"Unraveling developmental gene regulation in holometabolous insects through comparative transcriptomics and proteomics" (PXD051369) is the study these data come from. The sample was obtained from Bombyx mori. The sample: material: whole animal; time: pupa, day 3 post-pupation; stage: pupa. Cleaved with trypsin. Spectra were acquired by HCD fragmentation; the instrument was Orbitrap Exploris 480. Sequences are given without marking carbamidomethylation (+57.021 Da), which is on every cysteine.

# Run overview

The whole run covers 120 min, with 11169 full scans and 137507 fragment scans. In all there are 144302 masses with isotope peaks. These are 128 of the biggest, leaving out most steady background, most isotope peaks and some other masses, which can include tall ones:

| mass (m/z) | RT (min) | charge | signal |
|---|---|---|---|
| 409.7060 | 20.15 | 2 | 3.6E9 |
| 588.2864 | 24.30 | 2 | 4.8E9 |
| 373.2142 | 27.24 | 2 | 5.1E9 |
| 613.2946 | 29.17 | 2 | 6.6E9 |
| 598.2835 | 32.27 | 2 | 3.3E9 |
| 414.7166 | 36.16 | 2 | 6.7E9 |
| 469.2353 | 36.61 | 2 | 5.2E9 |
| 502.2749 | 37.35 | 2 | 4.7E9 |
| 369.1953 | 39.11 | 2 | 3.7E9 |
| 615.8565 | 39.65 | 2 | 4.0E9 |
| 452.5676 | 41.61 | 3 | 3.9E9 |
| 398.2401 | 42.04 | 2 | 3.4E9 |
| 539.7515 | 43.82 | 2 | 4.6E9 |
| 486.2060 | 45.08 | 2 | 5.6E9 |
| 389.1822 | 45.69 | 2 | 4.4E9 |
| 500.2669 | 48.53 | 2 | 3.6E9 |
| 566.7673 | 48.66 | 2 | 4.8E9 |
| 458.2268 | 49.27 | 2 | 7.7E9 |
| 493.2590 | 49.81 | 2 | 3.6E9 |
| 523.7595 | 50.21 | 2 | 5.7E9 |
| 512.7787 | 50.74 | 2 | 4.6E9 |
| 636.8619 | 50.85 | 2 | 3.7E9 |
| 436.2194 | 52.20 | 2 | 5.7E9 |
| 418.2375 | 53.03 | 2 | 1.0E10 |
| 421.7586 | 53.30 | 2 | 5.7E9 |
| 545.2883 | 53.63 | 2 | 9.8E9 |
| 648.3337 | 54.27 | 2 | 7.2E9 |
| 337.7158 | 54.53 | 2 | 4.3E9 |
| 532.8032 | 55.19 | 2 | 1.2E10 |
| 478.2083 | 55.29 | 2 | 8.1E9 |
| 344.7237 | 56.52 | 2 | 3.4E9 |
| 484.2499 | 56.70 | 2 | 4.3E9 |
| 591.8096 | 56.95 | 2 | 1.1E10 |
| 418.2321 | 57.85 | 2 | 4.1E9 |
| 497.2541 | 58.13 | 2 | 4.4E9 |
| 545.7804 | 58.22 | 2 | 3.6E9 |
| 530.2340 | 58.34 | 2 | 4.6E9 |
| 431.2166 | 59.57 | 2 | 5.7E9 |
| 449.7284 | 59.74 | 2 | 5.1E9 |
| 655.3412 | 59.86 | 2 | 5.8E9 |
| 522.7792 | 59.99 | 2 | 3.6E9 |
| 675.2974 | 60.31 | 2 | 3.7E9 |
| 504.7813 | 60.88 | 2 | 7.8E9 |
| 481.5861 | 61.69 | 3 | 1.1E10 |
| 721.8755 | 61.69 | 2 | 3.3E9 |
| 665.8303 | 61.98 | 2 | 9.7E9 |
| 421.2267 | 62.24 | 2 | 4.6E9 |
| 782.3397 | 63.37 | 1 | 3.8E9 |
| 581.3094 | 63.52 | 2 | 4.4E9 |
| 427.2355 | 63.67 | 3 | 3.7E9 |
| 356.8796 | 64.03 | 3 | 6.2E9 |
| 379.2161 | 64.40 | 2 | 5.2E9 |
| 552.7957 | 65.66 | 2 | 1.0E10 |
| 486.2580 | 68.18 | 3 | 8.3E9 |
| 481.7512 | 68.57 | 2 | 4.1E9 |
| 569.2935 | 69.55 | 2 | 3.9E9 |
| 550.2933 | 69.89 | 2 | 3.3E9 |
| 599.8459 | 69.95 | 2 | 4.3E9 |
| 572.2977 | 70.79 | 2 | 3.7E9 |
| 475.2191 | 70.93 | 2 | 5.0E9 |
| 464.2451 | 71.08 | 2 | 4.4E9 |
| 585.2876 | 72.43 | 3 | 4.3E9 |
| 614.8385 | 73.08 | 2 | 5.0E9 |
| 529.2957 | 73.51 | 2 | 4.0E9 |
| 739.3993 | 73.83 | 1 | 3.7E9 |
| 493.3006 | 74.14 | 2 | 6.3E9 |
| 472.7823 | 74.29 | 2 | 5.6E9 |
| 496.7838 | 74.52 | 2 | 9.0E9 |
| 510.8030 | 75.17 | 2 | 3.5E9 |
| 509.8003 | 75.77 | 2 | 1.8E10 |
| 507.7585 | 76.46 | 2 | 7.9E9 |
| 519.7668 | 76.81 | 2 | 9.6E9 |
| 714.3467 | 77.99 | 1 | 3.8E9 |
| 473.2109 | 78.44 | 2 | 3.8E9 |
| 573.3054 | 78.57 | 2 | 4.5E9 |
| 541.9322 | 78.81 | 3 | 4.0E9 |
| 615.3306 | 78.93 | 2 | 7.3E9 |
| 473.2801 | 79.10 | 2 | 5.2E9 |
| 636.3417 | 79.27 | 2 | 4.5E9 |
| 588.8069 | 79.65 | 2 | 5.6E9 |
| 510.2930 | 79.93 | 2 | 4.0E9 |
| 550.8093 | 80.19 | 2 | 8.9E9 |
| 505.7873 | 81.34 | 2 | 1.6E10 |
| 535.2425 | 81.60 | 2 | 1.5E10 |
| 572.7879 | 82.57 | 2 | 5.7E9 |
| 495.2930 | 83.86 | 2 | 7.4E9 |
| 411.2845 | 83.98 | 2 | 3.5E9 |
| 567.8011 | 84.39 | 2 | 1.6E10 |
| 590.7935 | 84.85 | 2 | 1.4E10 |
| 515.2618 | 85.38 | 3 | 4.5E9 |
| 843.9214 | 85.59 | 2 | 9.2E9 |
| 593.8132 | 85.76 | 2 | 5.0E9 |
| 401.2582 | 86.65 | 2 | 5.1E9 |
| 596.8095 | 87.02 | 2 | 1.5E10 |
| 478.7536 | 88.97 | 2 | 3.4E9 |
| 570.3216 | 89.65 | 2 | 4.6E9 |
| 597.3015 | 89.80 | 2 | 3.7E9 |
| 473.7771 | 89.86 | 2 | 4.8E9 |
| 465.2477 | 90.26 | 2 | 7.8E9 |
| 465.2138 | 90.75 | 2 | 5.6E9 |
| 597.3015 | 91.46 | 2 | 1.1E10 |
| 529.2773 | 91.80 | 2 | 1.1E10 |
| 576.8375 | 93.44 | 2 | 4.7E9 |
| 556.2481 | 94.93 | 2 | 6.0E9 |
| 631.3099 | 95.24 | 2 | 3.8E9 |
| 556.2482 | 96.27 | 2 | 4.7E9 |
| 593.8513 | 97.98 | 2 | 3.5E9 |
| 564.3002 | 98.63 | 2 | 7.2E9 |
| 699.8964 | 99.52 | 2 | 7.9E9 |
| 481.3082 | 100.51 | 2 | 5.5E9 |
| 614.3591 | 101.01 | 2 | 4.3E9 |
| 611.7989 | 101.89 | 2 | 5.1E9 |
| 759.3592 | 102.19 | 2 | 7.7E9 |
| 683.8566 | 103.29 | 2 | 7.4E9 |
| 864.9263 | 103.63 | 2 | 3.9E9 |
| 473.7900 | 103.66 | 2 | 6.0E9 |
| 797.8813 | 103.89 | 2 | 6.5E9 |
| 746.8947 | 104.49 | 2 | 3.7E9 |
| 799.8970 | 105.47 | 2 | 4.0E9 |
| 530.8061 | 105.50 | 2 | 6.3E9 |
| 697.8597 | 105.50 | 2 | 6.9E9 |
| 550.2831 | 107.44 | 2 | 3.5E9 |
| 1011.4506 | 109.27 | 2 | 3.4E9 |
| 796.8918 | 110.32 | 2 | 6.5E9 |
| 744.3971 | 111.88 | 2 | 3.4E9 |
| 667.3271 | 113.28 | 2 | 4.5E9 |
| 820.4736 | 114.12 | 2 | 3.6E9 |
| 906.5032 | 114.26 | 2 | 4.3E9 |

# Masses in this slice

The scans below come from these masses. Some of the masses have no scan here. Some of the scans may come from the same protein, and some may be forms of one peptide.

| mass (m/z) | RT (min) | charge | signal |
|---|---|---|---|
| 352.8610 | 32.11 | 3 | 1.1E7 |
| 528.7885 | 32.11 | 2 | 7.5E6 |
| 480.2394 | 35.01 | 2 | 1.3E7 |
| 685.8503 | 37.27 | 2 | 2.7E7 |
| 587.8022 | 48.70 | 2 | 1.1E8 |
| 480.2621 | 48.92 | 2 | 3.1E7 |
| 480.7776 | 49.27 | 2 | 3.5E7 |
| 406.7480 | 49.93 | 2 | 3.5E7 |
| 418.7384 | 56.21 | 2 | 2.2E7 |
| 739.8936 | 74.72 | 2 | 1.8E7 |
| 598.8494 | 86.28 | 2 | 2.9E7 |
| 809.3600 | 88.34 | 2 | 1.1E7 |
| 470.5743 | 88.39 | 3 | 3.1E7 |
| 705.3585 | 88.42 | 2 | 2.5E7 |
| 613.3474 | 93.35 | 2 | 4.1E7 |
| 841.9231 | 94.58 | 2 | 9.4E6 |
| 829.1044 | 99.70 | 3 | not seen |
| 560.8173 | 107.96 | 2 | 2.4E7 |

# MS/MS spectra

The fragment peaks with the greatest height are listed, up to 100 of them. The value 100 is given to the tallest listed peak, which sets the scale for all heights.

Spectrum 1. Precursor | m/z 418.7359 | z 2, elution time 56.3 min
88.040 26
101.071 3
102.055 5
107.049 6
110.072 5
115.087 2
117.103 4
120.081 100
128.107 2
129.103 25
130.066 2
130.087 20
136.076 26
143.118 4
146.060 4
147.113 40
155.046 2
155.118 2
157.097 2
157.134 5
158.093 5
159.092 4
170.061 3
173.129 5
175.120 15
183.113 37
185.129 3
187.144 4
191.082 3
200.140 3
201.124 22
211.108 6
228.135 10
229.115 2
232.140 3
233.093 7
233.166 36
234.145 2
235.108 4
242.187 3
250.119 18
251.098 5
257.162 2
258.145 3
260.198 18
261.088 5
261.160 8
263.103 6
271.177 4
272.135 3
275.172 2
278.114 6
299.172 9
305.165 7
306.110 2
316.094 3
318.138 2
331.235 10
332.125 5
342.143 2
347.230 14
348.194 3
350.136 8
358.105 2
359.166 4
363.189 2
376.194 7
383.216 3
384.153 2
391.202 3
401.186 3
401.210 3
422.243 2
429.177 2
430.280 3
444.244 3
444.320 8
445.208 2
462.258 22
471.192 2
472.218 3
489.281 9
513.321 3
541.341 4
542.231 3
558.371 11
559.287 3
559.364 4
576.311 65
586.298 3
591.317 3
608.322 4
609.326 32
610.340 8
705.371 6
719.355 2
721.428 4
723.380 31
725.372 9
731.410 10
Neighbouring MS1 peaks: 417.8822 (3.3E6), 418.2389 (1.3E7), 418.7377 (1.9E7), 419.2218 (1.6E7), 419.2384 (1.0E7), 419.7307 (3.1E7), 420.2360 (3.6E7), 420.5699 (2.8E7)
Peptide: IFSLSNR (prob. 75%)
Source protein: Microtubule-actin cross-linking factor 1 (A0A8R2M5C6), if the peptide is right
Annotated peaks: 120.081 = imm F; 158.093 = y1-NH3; 175.120 = y1; 233.166 = a2; 261.160 = b2; 272.135 = y2-NH3; 348.194 = b3; 359.166 = y3-NH3; 376.194 = y3; 489.281 = y4; 559.287 = y5-NH3; 576.311 = y5; 705.371 = y6-H2O; 723.380 = y6

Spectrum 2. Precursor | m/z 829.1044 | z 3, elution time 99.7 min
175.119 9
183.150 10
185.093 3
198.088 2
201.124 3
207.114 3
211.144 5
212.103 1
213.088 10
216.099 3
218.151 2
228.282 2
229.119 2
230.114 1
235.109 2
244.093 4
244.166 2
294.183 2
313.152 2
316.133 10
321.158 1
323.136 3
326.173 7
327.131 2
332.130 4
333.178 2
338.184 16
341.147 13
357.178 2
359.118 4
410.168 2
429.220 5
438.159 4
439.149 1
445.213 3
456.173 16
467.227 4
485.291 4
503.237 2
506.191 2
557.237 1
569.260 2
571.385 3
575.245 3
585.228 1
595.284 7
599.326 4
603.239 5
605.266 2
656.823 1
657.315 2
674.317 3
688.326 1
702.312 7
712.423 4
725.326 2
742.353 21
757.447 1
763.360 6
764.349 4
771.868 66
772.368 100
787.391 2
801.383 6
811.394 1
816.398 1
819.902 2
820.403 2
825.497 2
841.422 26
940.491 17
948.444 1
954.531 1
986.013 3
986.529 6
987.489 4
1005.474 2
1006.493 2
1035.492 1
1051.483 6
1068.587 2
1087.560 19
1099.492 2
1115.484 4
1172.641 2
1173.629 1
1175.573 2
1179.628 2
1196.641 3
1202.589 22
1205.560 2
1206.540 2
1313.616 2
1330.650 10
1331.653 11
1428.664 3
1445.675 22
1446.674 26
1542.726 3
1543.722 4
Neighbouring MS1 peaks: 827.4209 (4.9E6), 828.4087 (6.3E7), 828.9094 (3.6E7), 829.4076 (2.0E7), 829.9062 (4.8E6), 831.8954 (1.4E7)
Peptide: NSGDKFQIDVAIQNELINPNVR isolated at M+1 (prob. 90%)
Source protein: Microtubule-actin cross-linking factor 1 (A0A8R2M5C6)
Annotated peaks: 175.119 = y1; 485.291 = y4; 503.237 = b9++; 599.326 = y5; 712.423 = y6; 825.497 = y7; 954.531 = y8; 1005.474 = b9; 1068.587 = y9; 1175.573 = b11; 1179.628 = y10-NH3; 1196.641 = y10

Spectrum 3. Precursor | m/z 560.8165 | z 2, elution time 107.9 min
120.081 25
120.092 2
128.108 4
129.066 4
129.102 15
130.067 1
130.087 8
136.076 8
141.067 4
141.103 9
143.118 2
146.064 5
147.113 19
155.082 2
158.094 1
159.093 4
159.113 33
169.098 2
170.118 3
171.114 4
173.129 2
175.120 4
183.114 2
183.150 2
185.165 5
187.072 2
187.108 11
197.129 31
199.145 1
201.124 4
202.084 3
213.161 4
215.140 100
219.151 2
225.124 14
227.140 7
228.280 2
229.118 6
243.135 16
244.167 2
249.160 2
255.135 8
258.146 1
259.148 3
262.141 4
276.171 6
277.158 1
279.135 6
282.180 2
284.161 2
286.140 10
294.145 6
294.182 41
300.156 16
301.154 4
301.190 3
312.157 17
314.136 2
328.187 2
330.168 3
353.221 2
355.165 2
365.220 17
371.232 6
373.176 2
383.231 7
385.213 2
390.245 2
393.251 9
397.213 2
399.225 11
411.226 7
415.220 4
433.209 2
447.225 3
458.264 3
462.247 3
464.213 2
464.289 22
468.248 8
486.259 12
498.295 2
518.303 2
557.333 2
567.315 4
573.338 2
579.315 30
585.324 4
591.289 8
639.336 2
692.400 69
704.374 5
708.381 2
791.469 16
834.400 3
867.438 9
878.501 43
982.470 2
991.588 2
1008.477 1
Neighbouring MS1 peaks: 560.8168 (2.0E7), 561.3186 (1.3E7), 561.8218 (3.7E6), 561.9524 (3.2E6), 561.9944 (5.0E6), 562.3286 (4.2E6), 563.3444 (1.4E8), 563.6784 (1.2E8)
Peptide: ELSVLDAVFK (prob. 99%)
Source protein: Microtubule-actin cross-linking factor 1 (A0A8R2M5C6)
Annotated peaks: 120.081 = imm F; 129.102 = y1-H2O; 130.087 = y1-NH3; 143.118 = int(AV-CO); 147.113 = y1; 159.113 = int(SV-CO); 169.098 = int(SV-H2O); 171.114 = int(AV); 173.129 = int(LS-CO); 183.114 = int(LS-H2O); 185.165 = int(VL-CO); 187.072 = int(DA); 187.108 = int(SV); 201.124 = int(LS); 213.161 = int(VL); 215.140 = a2; 225.124 = b2-H2O; 229.118 = int(LD); 243.135 = b2; 276.171 = y2-H2O; 277.158 = y2-NH3; 286.140 = int(DAV); 294.182 = y2; 300.156 = int(LDA); 312.157 = b3-H2O; 328.187 = int(VLD); 330.168 = b3; 393.251 = y3; 399.225 = int(VLDA); 411.226 = b4-H2O; 415.220 = int(SVLD); 433.209 = int(DAVF); 464.289 = y4; 579.315 = y5; 639.336 = b6-H2O; 692.400 = y6; 791.469 = y7; 878.501 = y8; 991.588 = y9

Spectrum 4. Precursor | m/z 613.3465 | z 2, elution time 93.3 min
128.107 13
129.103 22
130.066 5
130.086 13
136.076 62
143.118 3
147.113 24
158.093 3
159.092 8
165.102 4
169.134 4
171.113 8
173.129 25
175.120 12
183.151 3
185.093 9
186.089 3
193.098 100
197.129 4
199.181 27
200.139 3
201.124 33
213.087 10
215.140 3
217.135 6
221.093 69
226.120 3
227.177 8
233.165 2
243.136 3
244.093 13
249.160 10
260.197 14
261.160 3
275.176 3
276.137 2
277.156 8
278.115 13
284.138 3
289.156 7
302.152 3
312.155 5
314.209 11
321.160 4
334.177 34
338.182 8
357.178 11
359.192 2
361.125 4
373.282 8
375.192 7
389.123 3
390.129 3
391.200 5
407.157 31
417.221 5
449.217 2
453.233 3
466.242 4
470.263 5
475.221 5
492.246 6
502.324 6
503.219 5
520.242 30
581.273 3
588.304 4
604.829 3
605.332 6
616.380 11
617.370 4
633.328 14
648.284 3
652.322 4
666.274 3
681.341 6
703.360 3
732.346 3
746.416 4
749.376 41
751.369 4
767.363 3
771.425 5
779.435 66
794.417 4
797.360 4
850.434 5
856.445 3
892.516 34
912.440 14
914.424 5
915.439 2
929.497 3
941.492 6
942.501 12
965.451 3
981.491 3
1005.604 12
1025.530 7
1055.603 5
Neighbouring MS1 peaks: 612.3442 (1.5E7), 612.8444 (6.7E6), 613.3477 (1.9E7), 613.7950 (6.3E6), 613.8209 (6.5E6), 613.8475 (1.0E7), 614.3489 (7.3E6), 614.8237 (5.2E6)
Peptide: GYLIYNEIIK (prob. 99%)
Source protein: Microtubule-actin cross-linking factor 1 (A0A8R2M5C6)
Annotated peaks: 129.103 = y1-H2O; 130.086 = y1-NH3; 136.076 = imm Y; 147.113 = y1; 193.098 = a2; 199.181 = int(LI-CO); 215.140 = int(EI-CO); 221.093 = b2; 227.177 = int(LI); 243.136 = int(EI); 244.093 = int(NE); 249.160 = int(YL-CO); 260.197 = y2; 277.156 = int(YL); 278.115 = int(YN); 334.177 = b3; 357.178 = int(NEI); 373.282 = y3; 391.200 = int(IYN); 407.157 = int(YNE); 470.263 = int(NEII); 502.324 = y4; 520.242 = int(IYNE); 604.829 = precursor-NH3++; 779.435 = y6; 892.516 = y7; 1005.604 = y8
Likely interfering peptide: SLLYPWYQR, 2+, precursor 613.32. Ions: 175.120 = y1; 201.124 = b2; 314.209 = b3; 466.242 = y3; 652.322 = y4; 749.376 = y5; 912.440 = y6; 1025.530 = y7

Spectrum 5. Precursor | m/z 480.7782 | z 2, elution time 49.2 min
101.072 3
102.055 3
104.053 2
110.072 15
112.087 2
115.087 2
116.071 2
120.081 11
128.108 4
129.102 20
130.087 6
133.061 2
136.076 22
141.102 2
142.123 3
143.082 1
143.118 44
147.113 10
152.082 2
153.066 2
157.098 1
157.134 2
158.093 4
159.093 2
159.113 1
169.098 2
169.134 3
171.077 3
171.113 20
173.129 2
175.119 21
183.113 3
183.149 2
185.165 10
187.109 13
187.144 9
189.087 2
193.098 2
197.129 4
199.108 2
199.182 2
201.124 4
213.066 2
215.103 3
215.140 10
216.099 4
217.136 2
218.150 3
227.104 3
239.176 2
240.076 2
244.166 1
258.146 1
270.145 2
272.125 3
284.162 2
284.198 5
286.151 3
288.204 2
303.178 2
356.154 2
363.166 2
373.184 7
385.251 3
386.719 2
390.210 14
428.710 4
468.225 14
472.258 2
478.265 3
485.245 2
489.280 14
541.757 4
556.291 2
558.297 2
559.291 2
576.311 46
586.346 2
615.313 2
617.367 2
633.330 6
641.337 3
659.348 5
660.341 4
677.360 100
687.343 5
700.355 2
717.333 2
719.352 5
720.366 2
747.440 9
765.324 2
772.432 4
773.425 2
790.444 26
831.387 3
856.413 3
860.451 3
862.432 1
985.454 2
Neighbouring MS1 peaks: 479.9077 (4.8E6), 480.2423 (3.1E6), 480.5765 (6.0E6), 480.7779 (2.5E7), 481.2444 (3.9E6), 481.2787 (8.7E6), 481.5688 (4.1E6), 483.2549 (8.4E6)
Peptide: GLITSVSQR (prob. 99%)
Source protein: Microtubule-actin cross-linking factor 1 (A0A8R2M5C6)
Annotated peaks: 101.072 = imm Q; 112.087 = imm R-NH3; 143.118 = a2; 158.093 = y1-NH3; 159.113 = int(SV-CO); 169.098 = int(SV-H2O); 171.077 = int(TS-H2O); 171.113 = b2; 175.119 = y1; 187.109 = int(SV); 187.144 = int(IT-CO); 189.087 = int(TS); 197.129 = int(IT-H2O); 215.140 = int(IT); 216.099 = int(SQ); 284.198 = b3; 286.151 = y2-NH3; 303.178 = y2; 373.184 = y3-NH3; 386.719 = y7-H2O++; 390.210 = y3; 489.280 = y4; 558.297 = y5-H2O; 576.311 = y5; 659.348 = y6-H2O; 677.360 = y6; 772.432 = y7-H2O; 790.444 = y7

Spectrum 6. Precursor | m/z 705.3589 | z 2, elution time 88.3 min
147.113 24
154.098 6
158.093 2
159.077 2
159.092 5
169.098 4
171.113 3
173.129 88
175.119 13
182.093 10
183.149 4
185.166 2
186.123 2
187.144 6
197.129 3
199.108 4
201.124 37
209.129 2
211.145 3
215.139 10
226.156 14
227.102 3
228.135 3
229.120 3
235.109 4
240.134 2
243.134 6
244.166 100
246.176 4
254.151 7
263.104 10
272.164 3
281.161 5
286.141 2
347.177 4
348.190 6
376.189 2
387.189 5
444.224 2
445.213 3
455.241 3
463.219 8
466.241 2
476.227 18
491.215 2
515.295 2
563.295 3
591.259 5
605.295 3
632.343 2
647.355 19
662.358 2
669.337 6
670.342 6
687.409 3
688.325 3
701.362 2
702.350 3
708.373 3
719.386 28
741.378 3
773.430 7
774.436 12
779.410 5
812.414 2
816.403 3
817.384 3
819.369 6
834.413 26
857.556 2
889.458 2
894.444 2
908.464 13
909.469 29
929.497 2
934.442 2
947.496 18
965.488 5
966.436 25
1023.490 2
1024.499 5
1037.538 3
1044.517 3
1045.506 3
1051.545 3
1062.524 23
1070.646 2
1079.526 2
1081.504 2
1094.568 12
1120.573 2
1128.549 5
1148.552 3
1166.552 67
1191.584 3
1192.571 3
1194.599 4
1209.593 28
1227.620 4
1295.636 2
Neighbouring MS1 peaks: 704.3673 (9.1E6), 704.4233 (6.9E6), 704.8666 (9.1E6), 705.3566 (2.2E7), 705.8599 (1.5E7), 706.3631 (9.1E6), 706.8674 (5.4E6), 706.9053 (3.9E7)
Peptide: SIFDIDGFRDPK (prob. 99%)
Source protein: Microtubule-actin cross-linking factor 1 (A0A8R2M5C6)
Annotated peaks: 147.113 = y1; 173.129 = a2; 201.124 = b2; 226.156 = y2-H2O; 229.120 = int(DI); 235.109 = int(FD-CO); 244.166 = y2; 263.104 = int(FD); 286.141 = int(IDG); 348.190 = b3; 376.189 = int(IFD); 445.213 = b4-H2O; 463.219 = b4; 476.227 = int(DGFR); 491.215 = int(FDID); 515.295 = y4; 605.295 = y10++; 662.358 = y5; 719.386 = y6; 816.403 = y7-H2O; 817.384 = y7-NH3; 834.413 = y7; 947.496 = y8; 1044.517 = y9-H2O; 1045.506 = y9-NH3; 1062.524 = y9; 1166.552 = b10; 1191.584 = y10-H2O; 1192.571 = y10-NH3; 1209.593 = y10

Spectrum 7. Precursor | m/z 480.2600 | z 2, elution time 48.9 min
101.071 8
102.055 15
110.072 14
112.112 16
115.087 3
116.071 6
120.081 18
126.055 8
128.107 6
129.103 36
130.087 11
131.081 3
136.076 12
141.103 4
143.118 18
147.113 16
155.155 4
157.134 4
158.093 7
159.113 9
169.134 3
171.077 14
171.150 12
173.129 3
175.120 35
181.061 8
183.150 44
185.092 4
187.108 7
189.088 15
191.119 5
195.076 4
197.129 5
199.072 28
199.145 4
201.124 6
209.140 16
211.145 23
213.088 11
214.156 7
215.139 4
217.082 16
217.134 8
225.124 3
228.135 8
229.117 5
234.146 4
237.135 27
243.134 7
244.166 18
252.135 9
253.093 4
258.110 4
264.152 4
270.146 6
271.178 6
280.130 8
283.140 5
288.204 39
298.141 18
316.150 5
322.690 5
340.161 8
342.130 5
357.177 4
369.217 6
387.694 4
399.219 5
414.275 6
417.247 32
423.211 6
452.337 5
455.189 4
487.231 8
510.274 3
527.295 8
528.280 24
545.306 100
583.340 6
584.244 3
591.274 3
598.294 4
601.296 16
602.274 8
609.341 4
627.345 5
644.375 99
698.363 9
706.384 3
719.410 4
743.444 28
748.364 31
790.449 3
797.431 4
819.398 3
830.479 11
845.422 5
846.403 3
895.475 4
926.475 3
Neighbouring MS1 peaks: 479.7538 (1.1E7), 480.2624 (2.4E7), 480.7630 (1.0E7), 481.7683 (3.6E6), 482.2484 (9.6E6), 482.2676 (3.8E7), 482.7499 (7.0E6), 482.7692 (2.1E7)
Peptide: ESVVQEIR (prob. 99%)
Source protein: Microtubule-actin cross-linking factor 1 (A0A8R2M5C6)
Annotated peaks: 101.071 = imm Q; 102.055 = a1; 158.093 = y1-NH3; 159.113 = int(SV-CO); 171.150 = int(VV-CO); 175.120 = y1; 187.108 = int(SV); 189.088 = a2; 199.072 = b2-H2O; 199.145 = int(VV); 215.139 = int(EI-CO); 217.082 = b2; 225.124 = int(EI-H2O); 228.135 = int(VQ); 243.134 = int(EI); 258.110 = int(QE); 264.152 = y4-H2O++; 271.178 = y2-NH3; 288.204 = y2; 298.141 = b3-H2O; 316.150 = b3; 322.690 = y5++; 357.177 = int(VQE); 417.247 = y3; 527.295 = y4-H2O; 528.280 = y4-NH3; 545.306 = y4; 627.345 = y5-NH3; 644.375 = y5; 743.444 = y6; 830.479 = y7

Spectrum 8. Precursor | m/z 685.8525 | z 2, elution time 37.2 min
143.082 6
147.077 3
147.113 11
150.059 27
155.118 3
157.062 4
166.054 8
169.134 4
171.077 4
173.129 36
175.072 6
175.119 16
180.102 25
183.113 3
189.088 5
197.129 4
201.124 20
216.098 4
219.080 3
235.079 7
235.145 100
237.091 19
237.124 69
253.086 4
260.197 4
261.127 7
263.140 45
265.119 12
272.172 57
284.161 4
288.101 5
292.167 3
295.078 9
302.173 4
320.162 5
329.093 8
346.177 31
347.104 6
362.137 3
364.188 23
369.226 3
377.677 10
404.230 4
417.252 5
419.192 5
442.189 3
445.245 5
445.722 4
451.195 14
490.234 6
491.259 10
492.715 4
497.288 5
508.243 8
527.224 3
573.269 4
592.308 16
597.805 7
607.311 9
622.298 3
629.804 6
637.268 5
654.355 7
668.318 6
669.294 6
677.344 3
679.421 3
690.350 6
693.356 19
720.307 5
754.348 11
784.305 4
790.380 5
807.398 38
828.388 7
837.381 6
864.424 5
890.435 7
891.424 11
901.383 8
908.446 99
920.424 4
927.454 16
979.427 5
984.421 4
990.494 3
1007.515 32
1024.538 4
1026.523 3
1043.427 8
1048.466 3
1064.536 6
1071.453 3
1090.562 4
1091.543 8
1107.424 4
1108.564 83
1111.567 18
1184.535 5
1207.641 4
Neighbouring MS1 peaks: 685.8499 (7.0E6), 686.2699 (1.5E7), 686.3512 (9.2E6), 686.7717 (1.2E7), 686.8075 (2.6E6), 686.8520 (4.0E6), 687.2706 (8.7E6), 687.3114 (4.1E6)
Peptide: YVTVTNTTSTQR (prob. 99%)
Source protein: Microtubule-actin cross-linking factor 1 (A0A8R2M5C6)
Annotated peaks: 171.077 = int(TS-H2O); 173.129 = int(VT-CO); 175.119 = y1; 183.113 = int(VT-H2O); 189.088 = int(TS); 201.124 = int(VT); 216.098 = int(TN); 235.145 = a2; 263.140 = b2; 284.161 = int(TVT-H2O); 302.173 = int(TVT); 346.177 = b3-H2O; 364.188 = b3; 404.230 = y3; 445.245 = b4-H2O; 445.722 = y8-H2O++; 491.259 = y4; 592.308 = y5; 677.344 = precursor-NH3++; 693.356 = y6; 790.380 = y7-NH3; 807.398 = y7; 890.435 = y8-H2O; 891.424 = y8-NH3; 908.446 = y8; 990.494 = y9-NH3; 1007.515 = y9; 1090.562 = y10-H2O; 1091.543 = y10-NH3; 1108.564 = y10; 1207.641 = y11

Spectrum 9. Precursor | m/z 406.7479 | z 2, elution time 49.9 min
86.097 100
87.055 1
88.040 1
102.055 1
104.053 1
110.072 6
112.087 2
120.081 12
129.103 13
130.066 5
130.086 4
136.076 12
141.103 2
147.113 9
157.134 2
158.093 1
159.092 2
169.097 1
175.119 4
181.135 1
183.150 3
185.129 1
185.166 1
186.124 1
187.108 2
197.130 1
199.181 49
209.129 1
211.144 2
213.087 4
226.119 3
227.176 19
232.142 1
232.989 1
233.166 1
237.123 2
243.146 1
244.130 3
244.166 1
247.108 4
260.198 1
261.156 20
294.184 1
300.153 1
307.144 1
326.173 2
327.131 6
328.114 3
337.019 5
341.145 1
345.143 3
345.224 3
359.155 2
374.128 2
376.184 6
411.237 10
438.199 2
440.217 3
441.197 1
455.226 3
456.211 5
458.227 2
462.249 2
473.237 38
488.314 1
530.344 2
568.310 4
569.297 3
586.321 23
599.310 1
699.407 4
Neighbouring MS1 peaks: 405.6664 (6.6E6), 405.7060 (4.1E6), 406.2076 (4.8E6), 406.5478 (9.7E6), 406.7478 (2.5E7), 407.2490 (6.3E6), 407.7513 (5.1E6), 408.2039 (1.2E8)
Peptide: IILPDNK (prob. 95%)
Source protein: Microtubule-actin cross-linking factor 1 (A0A8R2M5C6)
Annotated peaks: 86.097 = imm L/I; 87.055 = imm N; 88.040 = imm D; 129.103 = y1-H2O; 130.086 = y1-NH3; 147.113 = y1; 183.150 = int(LP-CO); 199.181 = a2; 211.144 = int(LP); 213.087 = int(PD); 227.176 = b2; 237.123 = y4++; 243.146 = y2-H2O; 244.130 = y2-NH3; 261.156 = y2; 326.173 = int(LPD); 327.131 = int(PDN); 359.155 = y3-NH3; 376.184 = y3; 440.217 = int(LPDN); 455.226 = y4-H2O; 456.211 = y4-NH3; 473.237 = y4; 568.310 = y5-H2O; 569.297 = y5-NH3; 586.321 = y5; 699.407 = y6

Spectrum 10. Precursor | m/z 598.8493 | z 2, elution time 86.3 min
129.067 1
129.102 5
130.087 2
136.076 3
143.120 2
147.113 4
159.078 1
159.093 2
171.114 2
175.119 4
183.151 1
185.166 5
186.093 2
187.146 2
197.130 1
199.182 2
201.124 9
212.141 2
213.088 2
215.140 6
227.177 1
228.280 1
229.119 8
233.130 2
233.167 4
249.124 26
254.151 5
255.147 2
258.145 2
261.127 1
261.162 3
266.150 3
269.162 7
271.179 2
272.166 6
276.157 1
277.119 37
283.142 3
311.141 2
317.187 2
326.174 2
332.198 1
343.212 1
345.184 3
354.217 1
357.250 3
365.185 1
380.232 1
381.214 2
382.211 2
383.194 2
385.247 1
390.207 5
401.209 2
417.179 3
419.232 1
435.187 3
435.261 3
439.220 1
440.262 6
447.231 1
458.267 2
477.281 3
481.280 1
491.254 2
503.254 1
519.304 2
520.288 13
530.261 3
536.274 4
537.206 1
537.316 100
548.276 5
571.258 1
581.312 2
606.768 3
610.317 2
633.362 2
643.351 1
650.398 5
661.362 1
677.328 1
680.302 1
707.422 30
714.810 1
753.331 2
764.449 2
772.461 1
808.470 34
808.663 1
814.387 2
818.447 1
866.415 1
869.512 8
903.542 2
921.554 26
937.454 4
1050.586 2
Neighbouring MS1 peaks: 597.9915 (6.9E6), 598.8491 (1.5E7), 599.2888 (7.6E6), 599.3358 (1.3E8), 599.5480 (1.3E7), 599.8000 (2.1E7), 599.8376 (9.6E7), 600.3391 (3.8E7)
Peptide: DLVPGQVVELK (prob. 85%)
Source protein: Microtubule-actin cross-linking factor 1 (A0A8R2M5C6)
Annotated peaks: 129.102 = y1-H2O; 130.087 = y1-NH3; 147.113 = y1; 201.124 = a2; 229.119 = b2; 435.261 = y8++; 610.317 = b6; 772.461 = y7; 869.512 = y8; 1050.586 = b10

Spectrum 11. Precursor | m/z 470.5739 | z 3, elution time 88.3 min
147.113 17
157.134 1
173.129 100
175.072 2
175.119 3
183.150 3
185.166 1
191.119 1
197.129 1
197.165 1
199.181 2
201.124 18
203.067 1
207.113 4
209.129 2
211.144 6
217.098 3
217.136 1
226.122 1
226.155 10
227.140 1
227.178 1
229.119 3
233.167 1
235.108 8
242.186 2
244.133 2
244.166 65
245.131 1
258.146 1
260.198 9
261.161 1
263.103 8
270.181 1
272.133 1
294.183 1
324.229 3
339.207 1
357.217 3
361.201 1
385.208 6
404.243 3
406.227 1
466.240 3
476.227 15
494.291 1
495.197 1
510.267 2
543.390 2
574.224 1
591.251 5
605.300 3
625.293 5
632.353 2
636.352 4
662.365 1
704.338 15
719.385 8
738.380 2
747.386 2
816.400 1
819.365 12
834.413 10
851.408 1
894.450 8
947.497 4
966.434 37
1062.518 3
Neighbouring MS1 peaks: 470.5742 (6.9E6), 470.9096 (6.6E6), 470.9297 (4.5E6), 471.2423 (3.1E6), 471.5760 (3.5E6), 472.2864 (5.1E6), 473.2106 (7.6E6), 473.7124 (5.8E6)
Same neutral mass as scan 6, at another charge and at about the same time. Recurring here: that scan's y1, y2, y5, y6, y7, y8, y9 and y10++.
Peptide: SIFDIDGFRDPK (prob. 99%)
Source protein: Microtubule-actin cross-linking factor 1 (A0A8R2M5C6)
Annotated peaks: 147.113 = y1; 173.129 = a2; 201.124 = b2; 226.155 = y2-H2O; 227.140 = y2-NH3; 229.119 = int(DI); 233.167 = int(IF-CO); 235.108 = int(FD-CO); 244.166 = y2; 261.161 = int(IF); 263.103 = int(FD); 361.201 = int(GFR); 476.227 = int(DGFR); 605.300 = y10++; 662.365 = y5; 719.385 = y6; 816.400 = y7-H2O; 834.413 = y7; 947.497 = y8; 1062.518 = y9

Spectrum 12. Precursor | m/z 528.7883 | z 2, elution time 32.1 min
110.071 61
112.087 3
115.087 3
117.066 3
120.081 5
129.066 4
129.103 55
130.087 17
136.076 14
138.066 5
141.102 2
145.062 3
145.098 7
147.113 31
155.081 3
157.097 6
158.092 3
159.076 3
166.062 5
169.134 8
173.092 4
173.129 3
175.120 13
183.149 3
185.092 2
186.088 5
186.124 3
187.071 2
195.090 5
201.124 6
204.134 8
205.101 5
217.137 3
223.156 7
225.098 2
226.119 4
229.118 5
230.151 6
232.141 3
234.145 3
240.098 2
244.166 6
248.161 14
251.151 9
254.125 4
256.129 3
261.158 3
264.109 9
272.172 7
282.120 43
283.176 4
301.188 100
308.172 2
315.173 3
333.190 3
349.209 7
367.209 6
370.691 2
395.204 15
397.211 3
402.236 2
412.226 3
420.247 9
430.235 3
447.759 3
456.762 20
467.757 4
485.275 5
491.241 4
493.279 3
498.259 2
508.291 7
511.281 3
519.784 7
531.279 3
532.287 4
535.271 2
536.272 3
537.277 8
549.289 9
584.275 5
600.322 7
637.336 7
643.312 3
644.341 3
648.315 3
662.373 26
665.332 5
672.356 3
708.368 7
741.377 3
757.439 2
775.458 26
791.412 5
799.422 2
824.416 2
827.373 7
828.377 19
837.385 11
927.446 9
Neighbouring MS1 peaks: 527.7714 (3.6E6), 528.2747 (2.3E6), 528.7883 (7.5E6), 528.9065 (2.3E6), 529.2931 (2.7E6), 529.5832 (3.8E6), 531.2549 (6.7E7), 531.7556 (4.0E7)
Peptide: SGHLLEATTK (prob. 99%)
Source protein: Microtubule-actin cross-linking factor 1 (A0A8R2M5C6)
Annotated peaks: 110.071 = imm H; 117.066 = a2; 129.103 = y1-H2O; 130.087 = y1-NH3; 145.062 = b2; 145.098 = int(AT-CO); 147.113 = y1; 155.081 = int(AT-H2O); 173.092 = int(AT); 195.090 = int(GH); 223.156 = int(HL-CO); 230.151 = y2-H2O; 248.161 = y2; 251.151 = int(HL); 254.125 = a3; 264.109 = b3-H2O; 282.120 = b3; 308.172 = int(GHL); 349.209 = y3; 367.209 = a4; 395.204 = b4; 402.236 = y4-H2O; 420.247 = y4; 447.759 = y8-H2O++; 456.762 = y8++; 485.275 = y9++; 493.279 = int(HLLE); 508.291 = b5; 519.784 = precursor-H2O++; 531.279 = y5-H2O; 549.289 = y5; 637.336 = b6; 662.373 = y6; 708.368 = b7; 775.458 = y7; 791.412 = b8-H2O

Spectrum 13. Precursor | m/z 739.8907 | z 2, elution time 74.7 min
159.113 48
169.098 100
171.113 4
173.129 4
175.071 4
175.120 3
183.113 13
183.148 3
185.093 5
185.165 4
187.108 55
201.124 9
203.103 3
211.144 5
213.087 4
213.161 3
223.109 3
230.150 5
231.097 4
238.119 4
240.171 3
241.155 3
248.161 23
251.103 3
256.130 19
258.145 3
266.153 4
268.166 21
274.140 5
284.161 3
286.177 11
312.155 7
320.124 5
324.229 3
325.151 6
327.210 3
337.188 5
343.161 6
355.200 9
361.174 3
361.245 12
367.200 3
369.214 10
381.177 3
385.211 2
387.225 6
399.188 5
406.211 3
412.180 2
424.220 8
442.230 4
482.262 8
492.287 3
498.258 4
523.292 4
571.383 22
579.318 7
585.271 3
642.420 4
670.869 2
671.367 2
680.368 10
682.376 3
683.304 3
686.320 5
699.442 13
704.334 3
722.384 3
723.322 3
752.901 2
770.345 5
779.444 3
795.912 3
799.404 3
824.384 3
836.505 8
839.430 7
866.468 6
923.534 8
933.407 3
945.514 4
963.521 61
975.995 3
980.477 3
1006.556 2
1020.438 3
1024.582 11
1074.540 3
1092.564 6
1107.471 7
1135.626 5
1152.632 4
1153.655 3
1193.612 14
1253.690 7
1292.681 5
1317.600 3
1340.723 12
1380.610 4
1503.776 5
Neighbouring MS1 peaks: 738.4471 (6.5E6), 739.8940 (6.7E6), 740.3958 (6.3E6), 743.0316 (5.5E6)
Peptide: SVVTEPSVTSMTIK (prob. 90%); else SVVTEPSVTSMITK (prob. 10%)
Source protein: Microtubule-actin cross-linking factor 1 (A0A8R2M5C6)
Annotated peaks for the leading candidate: 159.113 = a2; 169.098 = b2-H2O; 173.129 = int(VT-CO); 183.113 = int(VT-H2O); 185.093 = int(PS); 187.108 = b2; 201.124 = int(VT); 203.103 = int(TE-CO); 213.087 = int(TE-H2O); 231.097 = int(TE); 266.153 = int(PSV-H2O); 268.166 = b3-H2O; 284.161 = int(PSV); 286.177 = b3; 361.245 = y3; 369.214 = b4-H2O; 385.211 = int(PSVT); 387.225 = b4; 482.262 = y9++; 492.287 = y4; 498.258 = b5-H2O; 579.318 = y5; 680.368 = y6; 866.468 = y8; 945.514 = y9-H2O; 963.521 = y9; 1092.564 = y10; 1193.612 = y11; 1292.681 = y12

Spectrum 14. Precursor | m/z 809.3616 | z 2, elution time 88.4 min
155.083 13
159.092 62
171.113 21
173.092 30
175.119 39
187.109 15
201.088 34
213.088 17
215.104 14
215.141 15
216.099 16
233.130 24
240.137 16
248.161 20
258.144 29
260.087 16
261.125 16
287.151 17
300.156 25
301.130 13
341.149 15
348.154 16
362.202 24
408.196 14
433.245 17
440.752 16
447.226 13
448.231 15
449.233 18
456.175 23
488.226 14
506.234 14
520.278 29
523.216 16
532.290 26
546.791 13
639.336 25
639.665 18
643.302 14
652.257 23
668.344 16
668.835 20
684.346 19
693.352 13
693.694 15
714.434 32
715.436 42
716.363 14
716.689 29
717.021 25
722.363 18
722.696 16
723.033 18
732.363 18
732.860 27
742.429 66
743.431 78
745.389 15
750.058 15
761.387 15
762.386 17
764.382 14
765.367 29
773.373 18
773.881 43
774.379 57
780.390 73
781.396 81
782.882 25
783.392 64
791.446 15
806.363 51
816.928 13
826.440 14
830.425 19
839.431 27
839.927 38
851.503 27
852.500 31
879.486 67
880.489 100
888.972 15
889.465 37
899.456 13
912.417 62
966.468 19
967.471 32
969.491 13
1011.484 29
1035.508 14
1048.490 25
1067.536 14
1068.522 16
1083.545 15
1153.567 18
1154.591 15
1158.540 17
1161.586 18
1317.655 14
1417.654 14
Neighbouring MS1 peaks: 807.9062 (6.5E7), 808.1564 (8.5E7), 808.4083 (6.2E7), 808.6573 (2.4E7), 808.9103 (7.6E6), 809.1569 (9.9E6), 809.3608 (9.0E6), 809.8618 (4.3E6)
Peptide: AESGDFVFLEDCTK (prob. 90%)
Source protein: Microtubule-actin cross-linking factor 1 (A0A8R2M5C6)
Annotated peaks: 173.092 = a2; 201.088 = b2; 248.161 = y2; 408.196 = y3; 523.216 = y4; 652.257 = y5; 912.417 = y7; 966.468 = b9; 1011.484 = y8; 1158.540 = y9; 1417.654 = y12

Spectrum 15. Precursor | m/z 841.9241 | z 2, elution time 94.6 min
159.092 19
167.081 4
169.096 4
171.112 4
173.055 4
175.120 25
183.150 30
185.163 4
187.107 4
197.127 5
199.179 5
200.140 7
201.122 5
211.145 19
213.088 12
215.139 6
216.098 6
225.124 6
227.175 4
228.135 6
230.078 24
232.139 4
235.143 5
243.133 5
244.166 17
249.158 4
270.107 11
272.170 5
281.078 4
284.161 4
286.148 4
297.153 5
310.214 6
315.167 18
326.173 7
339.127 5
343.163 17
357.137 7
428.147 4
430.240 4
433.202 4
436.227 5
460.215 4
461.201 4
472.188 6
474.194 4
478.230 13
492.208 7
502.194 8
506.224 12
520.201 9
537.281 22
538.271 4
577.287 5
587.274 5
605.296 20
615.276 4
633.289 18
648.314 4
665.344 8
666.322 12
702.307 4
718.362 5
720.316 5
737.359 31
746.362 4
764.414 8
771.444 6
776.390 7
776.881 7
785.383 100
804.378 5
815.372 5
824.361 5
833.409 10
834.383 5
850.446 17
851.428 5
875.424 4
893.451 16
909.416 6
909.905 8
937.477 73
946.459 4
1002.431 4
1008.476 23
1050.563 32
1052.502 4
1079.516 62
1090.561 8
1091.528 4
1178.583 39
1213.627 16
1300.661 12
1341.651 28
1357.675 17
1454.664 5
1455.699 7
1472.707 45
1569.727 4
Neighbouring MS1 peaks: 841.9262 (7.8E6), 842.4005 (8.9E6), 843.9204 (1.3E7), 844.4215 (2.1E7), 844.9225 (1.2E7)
Peptide: LPN(deam)GSYISIAEAYQR (prob. 99%)
Source protein: Microtubule-actin cross-linking factor 1 (A0A8R2M5C6)
Annotated peaks: 173.055 = int(N(deam)G); 175.120 = y1; 183.150 = a2; 201.122 = int(IS); 211.145 = b2; 213.088 = int(PN(deam)); 326.173 = b3; 492.208 = int(EAYQ); 537.281 = y4; 605.296 = a6; 615.276 = b6-H2O; 633.289 = b6; 648.314 = y5-H2O; 666.322 = y5; 737.359 = y6; 785.383 = y14++; 833.409 = b8; 850.446 = y7; 937.477 = y8; 1050.563 = y9; 1213.627 = y10; 1300.661 = y11; 1357.675 = y12; 1472.707 = y13

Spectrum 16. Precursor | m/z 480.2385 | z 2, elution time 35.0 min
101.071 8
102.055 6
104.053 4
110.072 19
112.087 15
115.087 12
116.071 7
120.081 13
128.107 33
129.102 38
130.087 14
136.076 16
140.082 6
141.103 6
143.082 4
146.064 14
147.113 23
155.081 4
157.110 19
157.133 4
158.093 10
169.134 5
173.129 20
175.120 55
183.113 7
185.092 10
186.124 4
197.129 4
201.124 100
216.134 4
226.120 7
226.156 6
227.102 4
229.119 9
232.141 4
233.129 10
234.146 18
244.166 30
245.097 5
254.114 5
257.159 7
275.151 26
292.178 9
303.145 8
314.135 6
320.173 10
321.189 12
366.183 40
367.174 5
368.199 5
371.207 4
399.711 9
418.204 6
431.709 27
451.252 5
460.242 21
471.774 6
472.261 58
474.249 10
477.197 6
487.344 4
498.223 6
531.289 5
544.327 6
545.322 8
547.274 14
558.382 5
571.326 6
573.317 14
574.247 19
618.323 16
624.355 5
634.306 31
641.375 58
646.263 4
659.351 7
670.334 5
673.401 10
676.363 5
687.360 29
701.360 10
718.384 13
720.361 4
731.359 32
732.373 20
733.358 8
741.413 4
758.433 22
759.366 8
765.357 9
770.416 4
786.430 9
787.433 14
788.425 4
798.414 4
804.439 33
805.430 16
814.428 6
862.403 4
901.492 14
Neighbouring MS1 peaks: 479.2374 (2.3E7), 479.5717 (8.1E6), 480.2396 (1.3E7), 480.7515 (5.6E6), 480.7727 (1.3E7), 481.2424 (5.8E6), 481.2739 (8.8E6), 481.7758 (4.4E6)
Peptide: DLPSSPESK (prob. 90%)
Source protein: Microtubule-actin cross-linking factor 1 (A0A8R2M5C6)
Annotated peaks: 102.055 = imm E; 129.102 = y1-H2O; 130.087 = y1-NH3; 147.113 = y1; 201.124 = a2; 216.134 = y2-H2O; 229.119 = b2; 234.146 = y2; 314.135 = int(SPE); 366.183 = y7++; 460.242 = y4; 498.223 = int(PSSPE); 547.274 = y5; 634.306 = y6; 731.359 = y7

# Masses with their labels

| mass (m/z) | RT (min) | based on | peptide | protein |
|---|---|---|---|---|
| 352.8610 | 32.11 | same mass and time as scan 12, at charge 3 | SGHLLEATTK | Microtubule-actin cross-linking factor 1 (A0A8R2M5C6) |
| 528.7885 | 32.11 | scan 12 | SGHLLEATTK | Microtubule-actin cross-linking factor 1 (A0A8R2M5C6) |
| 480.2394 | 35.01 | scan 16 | DLPSSPESK | Microtubule-actin cross-linking factor 1 (A0A8R2M5C6) |
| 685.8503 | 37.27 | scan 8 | YVTVTNTTSTQR | Microtubule-actin cross-linking factor 1 (A0A8R2M5C6) |
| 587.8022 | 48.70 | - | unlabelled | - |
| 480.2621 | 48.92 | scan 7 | ESVVQEIR | Microtubule-actin cross-linking factor 1 (A0A8R2M5C6) |
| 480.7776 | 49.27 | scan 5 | GLITSVSQR | Microtubule-actin cross-linking factor 1 (A0A8R2M5C6) |
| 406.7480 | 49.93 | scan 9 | IILPDNK | Microtubule-actin cross-linking factor 1 (A0A8R2M5C6) |
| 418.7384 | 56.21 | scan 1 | IFSLSNR (uncertain) | Microtubule-actin cross-linking factor 1 (A0A8R2M5C6), if the peptide is right |
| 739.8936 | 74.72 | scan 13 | SVVTEPSVTSMTIK | Microtubule-actin cross-linking factor 1 (A0A8R2M5C6) |
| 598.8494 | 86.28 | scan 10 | DLVPGQVVELK | Microtubule-actin cross-linking factor 1 (A0A8R2M5C6) |
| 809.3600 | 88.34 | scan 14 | AESGDFVFLEDCTK | Microtubule-actin cross-linking factor 1 (A0A8R2M5C6) |
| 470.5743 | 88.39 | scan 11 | SIFDIDGFRDPK | Microtubule-actin cross-linking factor 1 (A0A8R2M5C6) |
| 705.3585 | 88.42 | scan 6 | SIFDIDGFRDPK | Microtubule-actin cross-linking factor 1 (A0A8R2M5C6) |
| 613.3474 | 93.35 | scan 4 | GYLIYNEIIK | Microtubule-actin cross-linking factor 1 (A0A8R2M5C6) |
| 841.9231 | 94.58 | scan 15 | LPN(deam)GSYISIAEAYQR | Microtubule-actin cross-linking factor 1 (A0A8R2M5C6) |
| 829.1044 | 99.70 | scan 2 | NSGDKFQIDVAIQNELINPNVR isolated at M+1 | Microtubule-actin cross-linking factor 1 (A0A8R2M5C6) |
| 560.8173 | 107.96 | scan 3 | ELSVLDAVFK | Microtubule-actin cross-linking factor 1 (A0A8R2M5C6) |

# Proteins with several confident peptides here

- Scans 2, 3, 4, 5, 6, 7, 8, 9, 10, 11, 12, 13, 14, 15 and 16: 14 peptides of Microtubule-actin cross-linking factor 1 (A0A8R2M5C6). These scans cover residues 1668-1692, 1719-1740, 1857-1863, 1882-1902, 1929-1942, 1966-1975, 1982-1991, 2033-2044, 2107-2117, 2126-2134, 2159-2166 and 2172-2185 of its 9504 residues. Scan 1 may belong here too.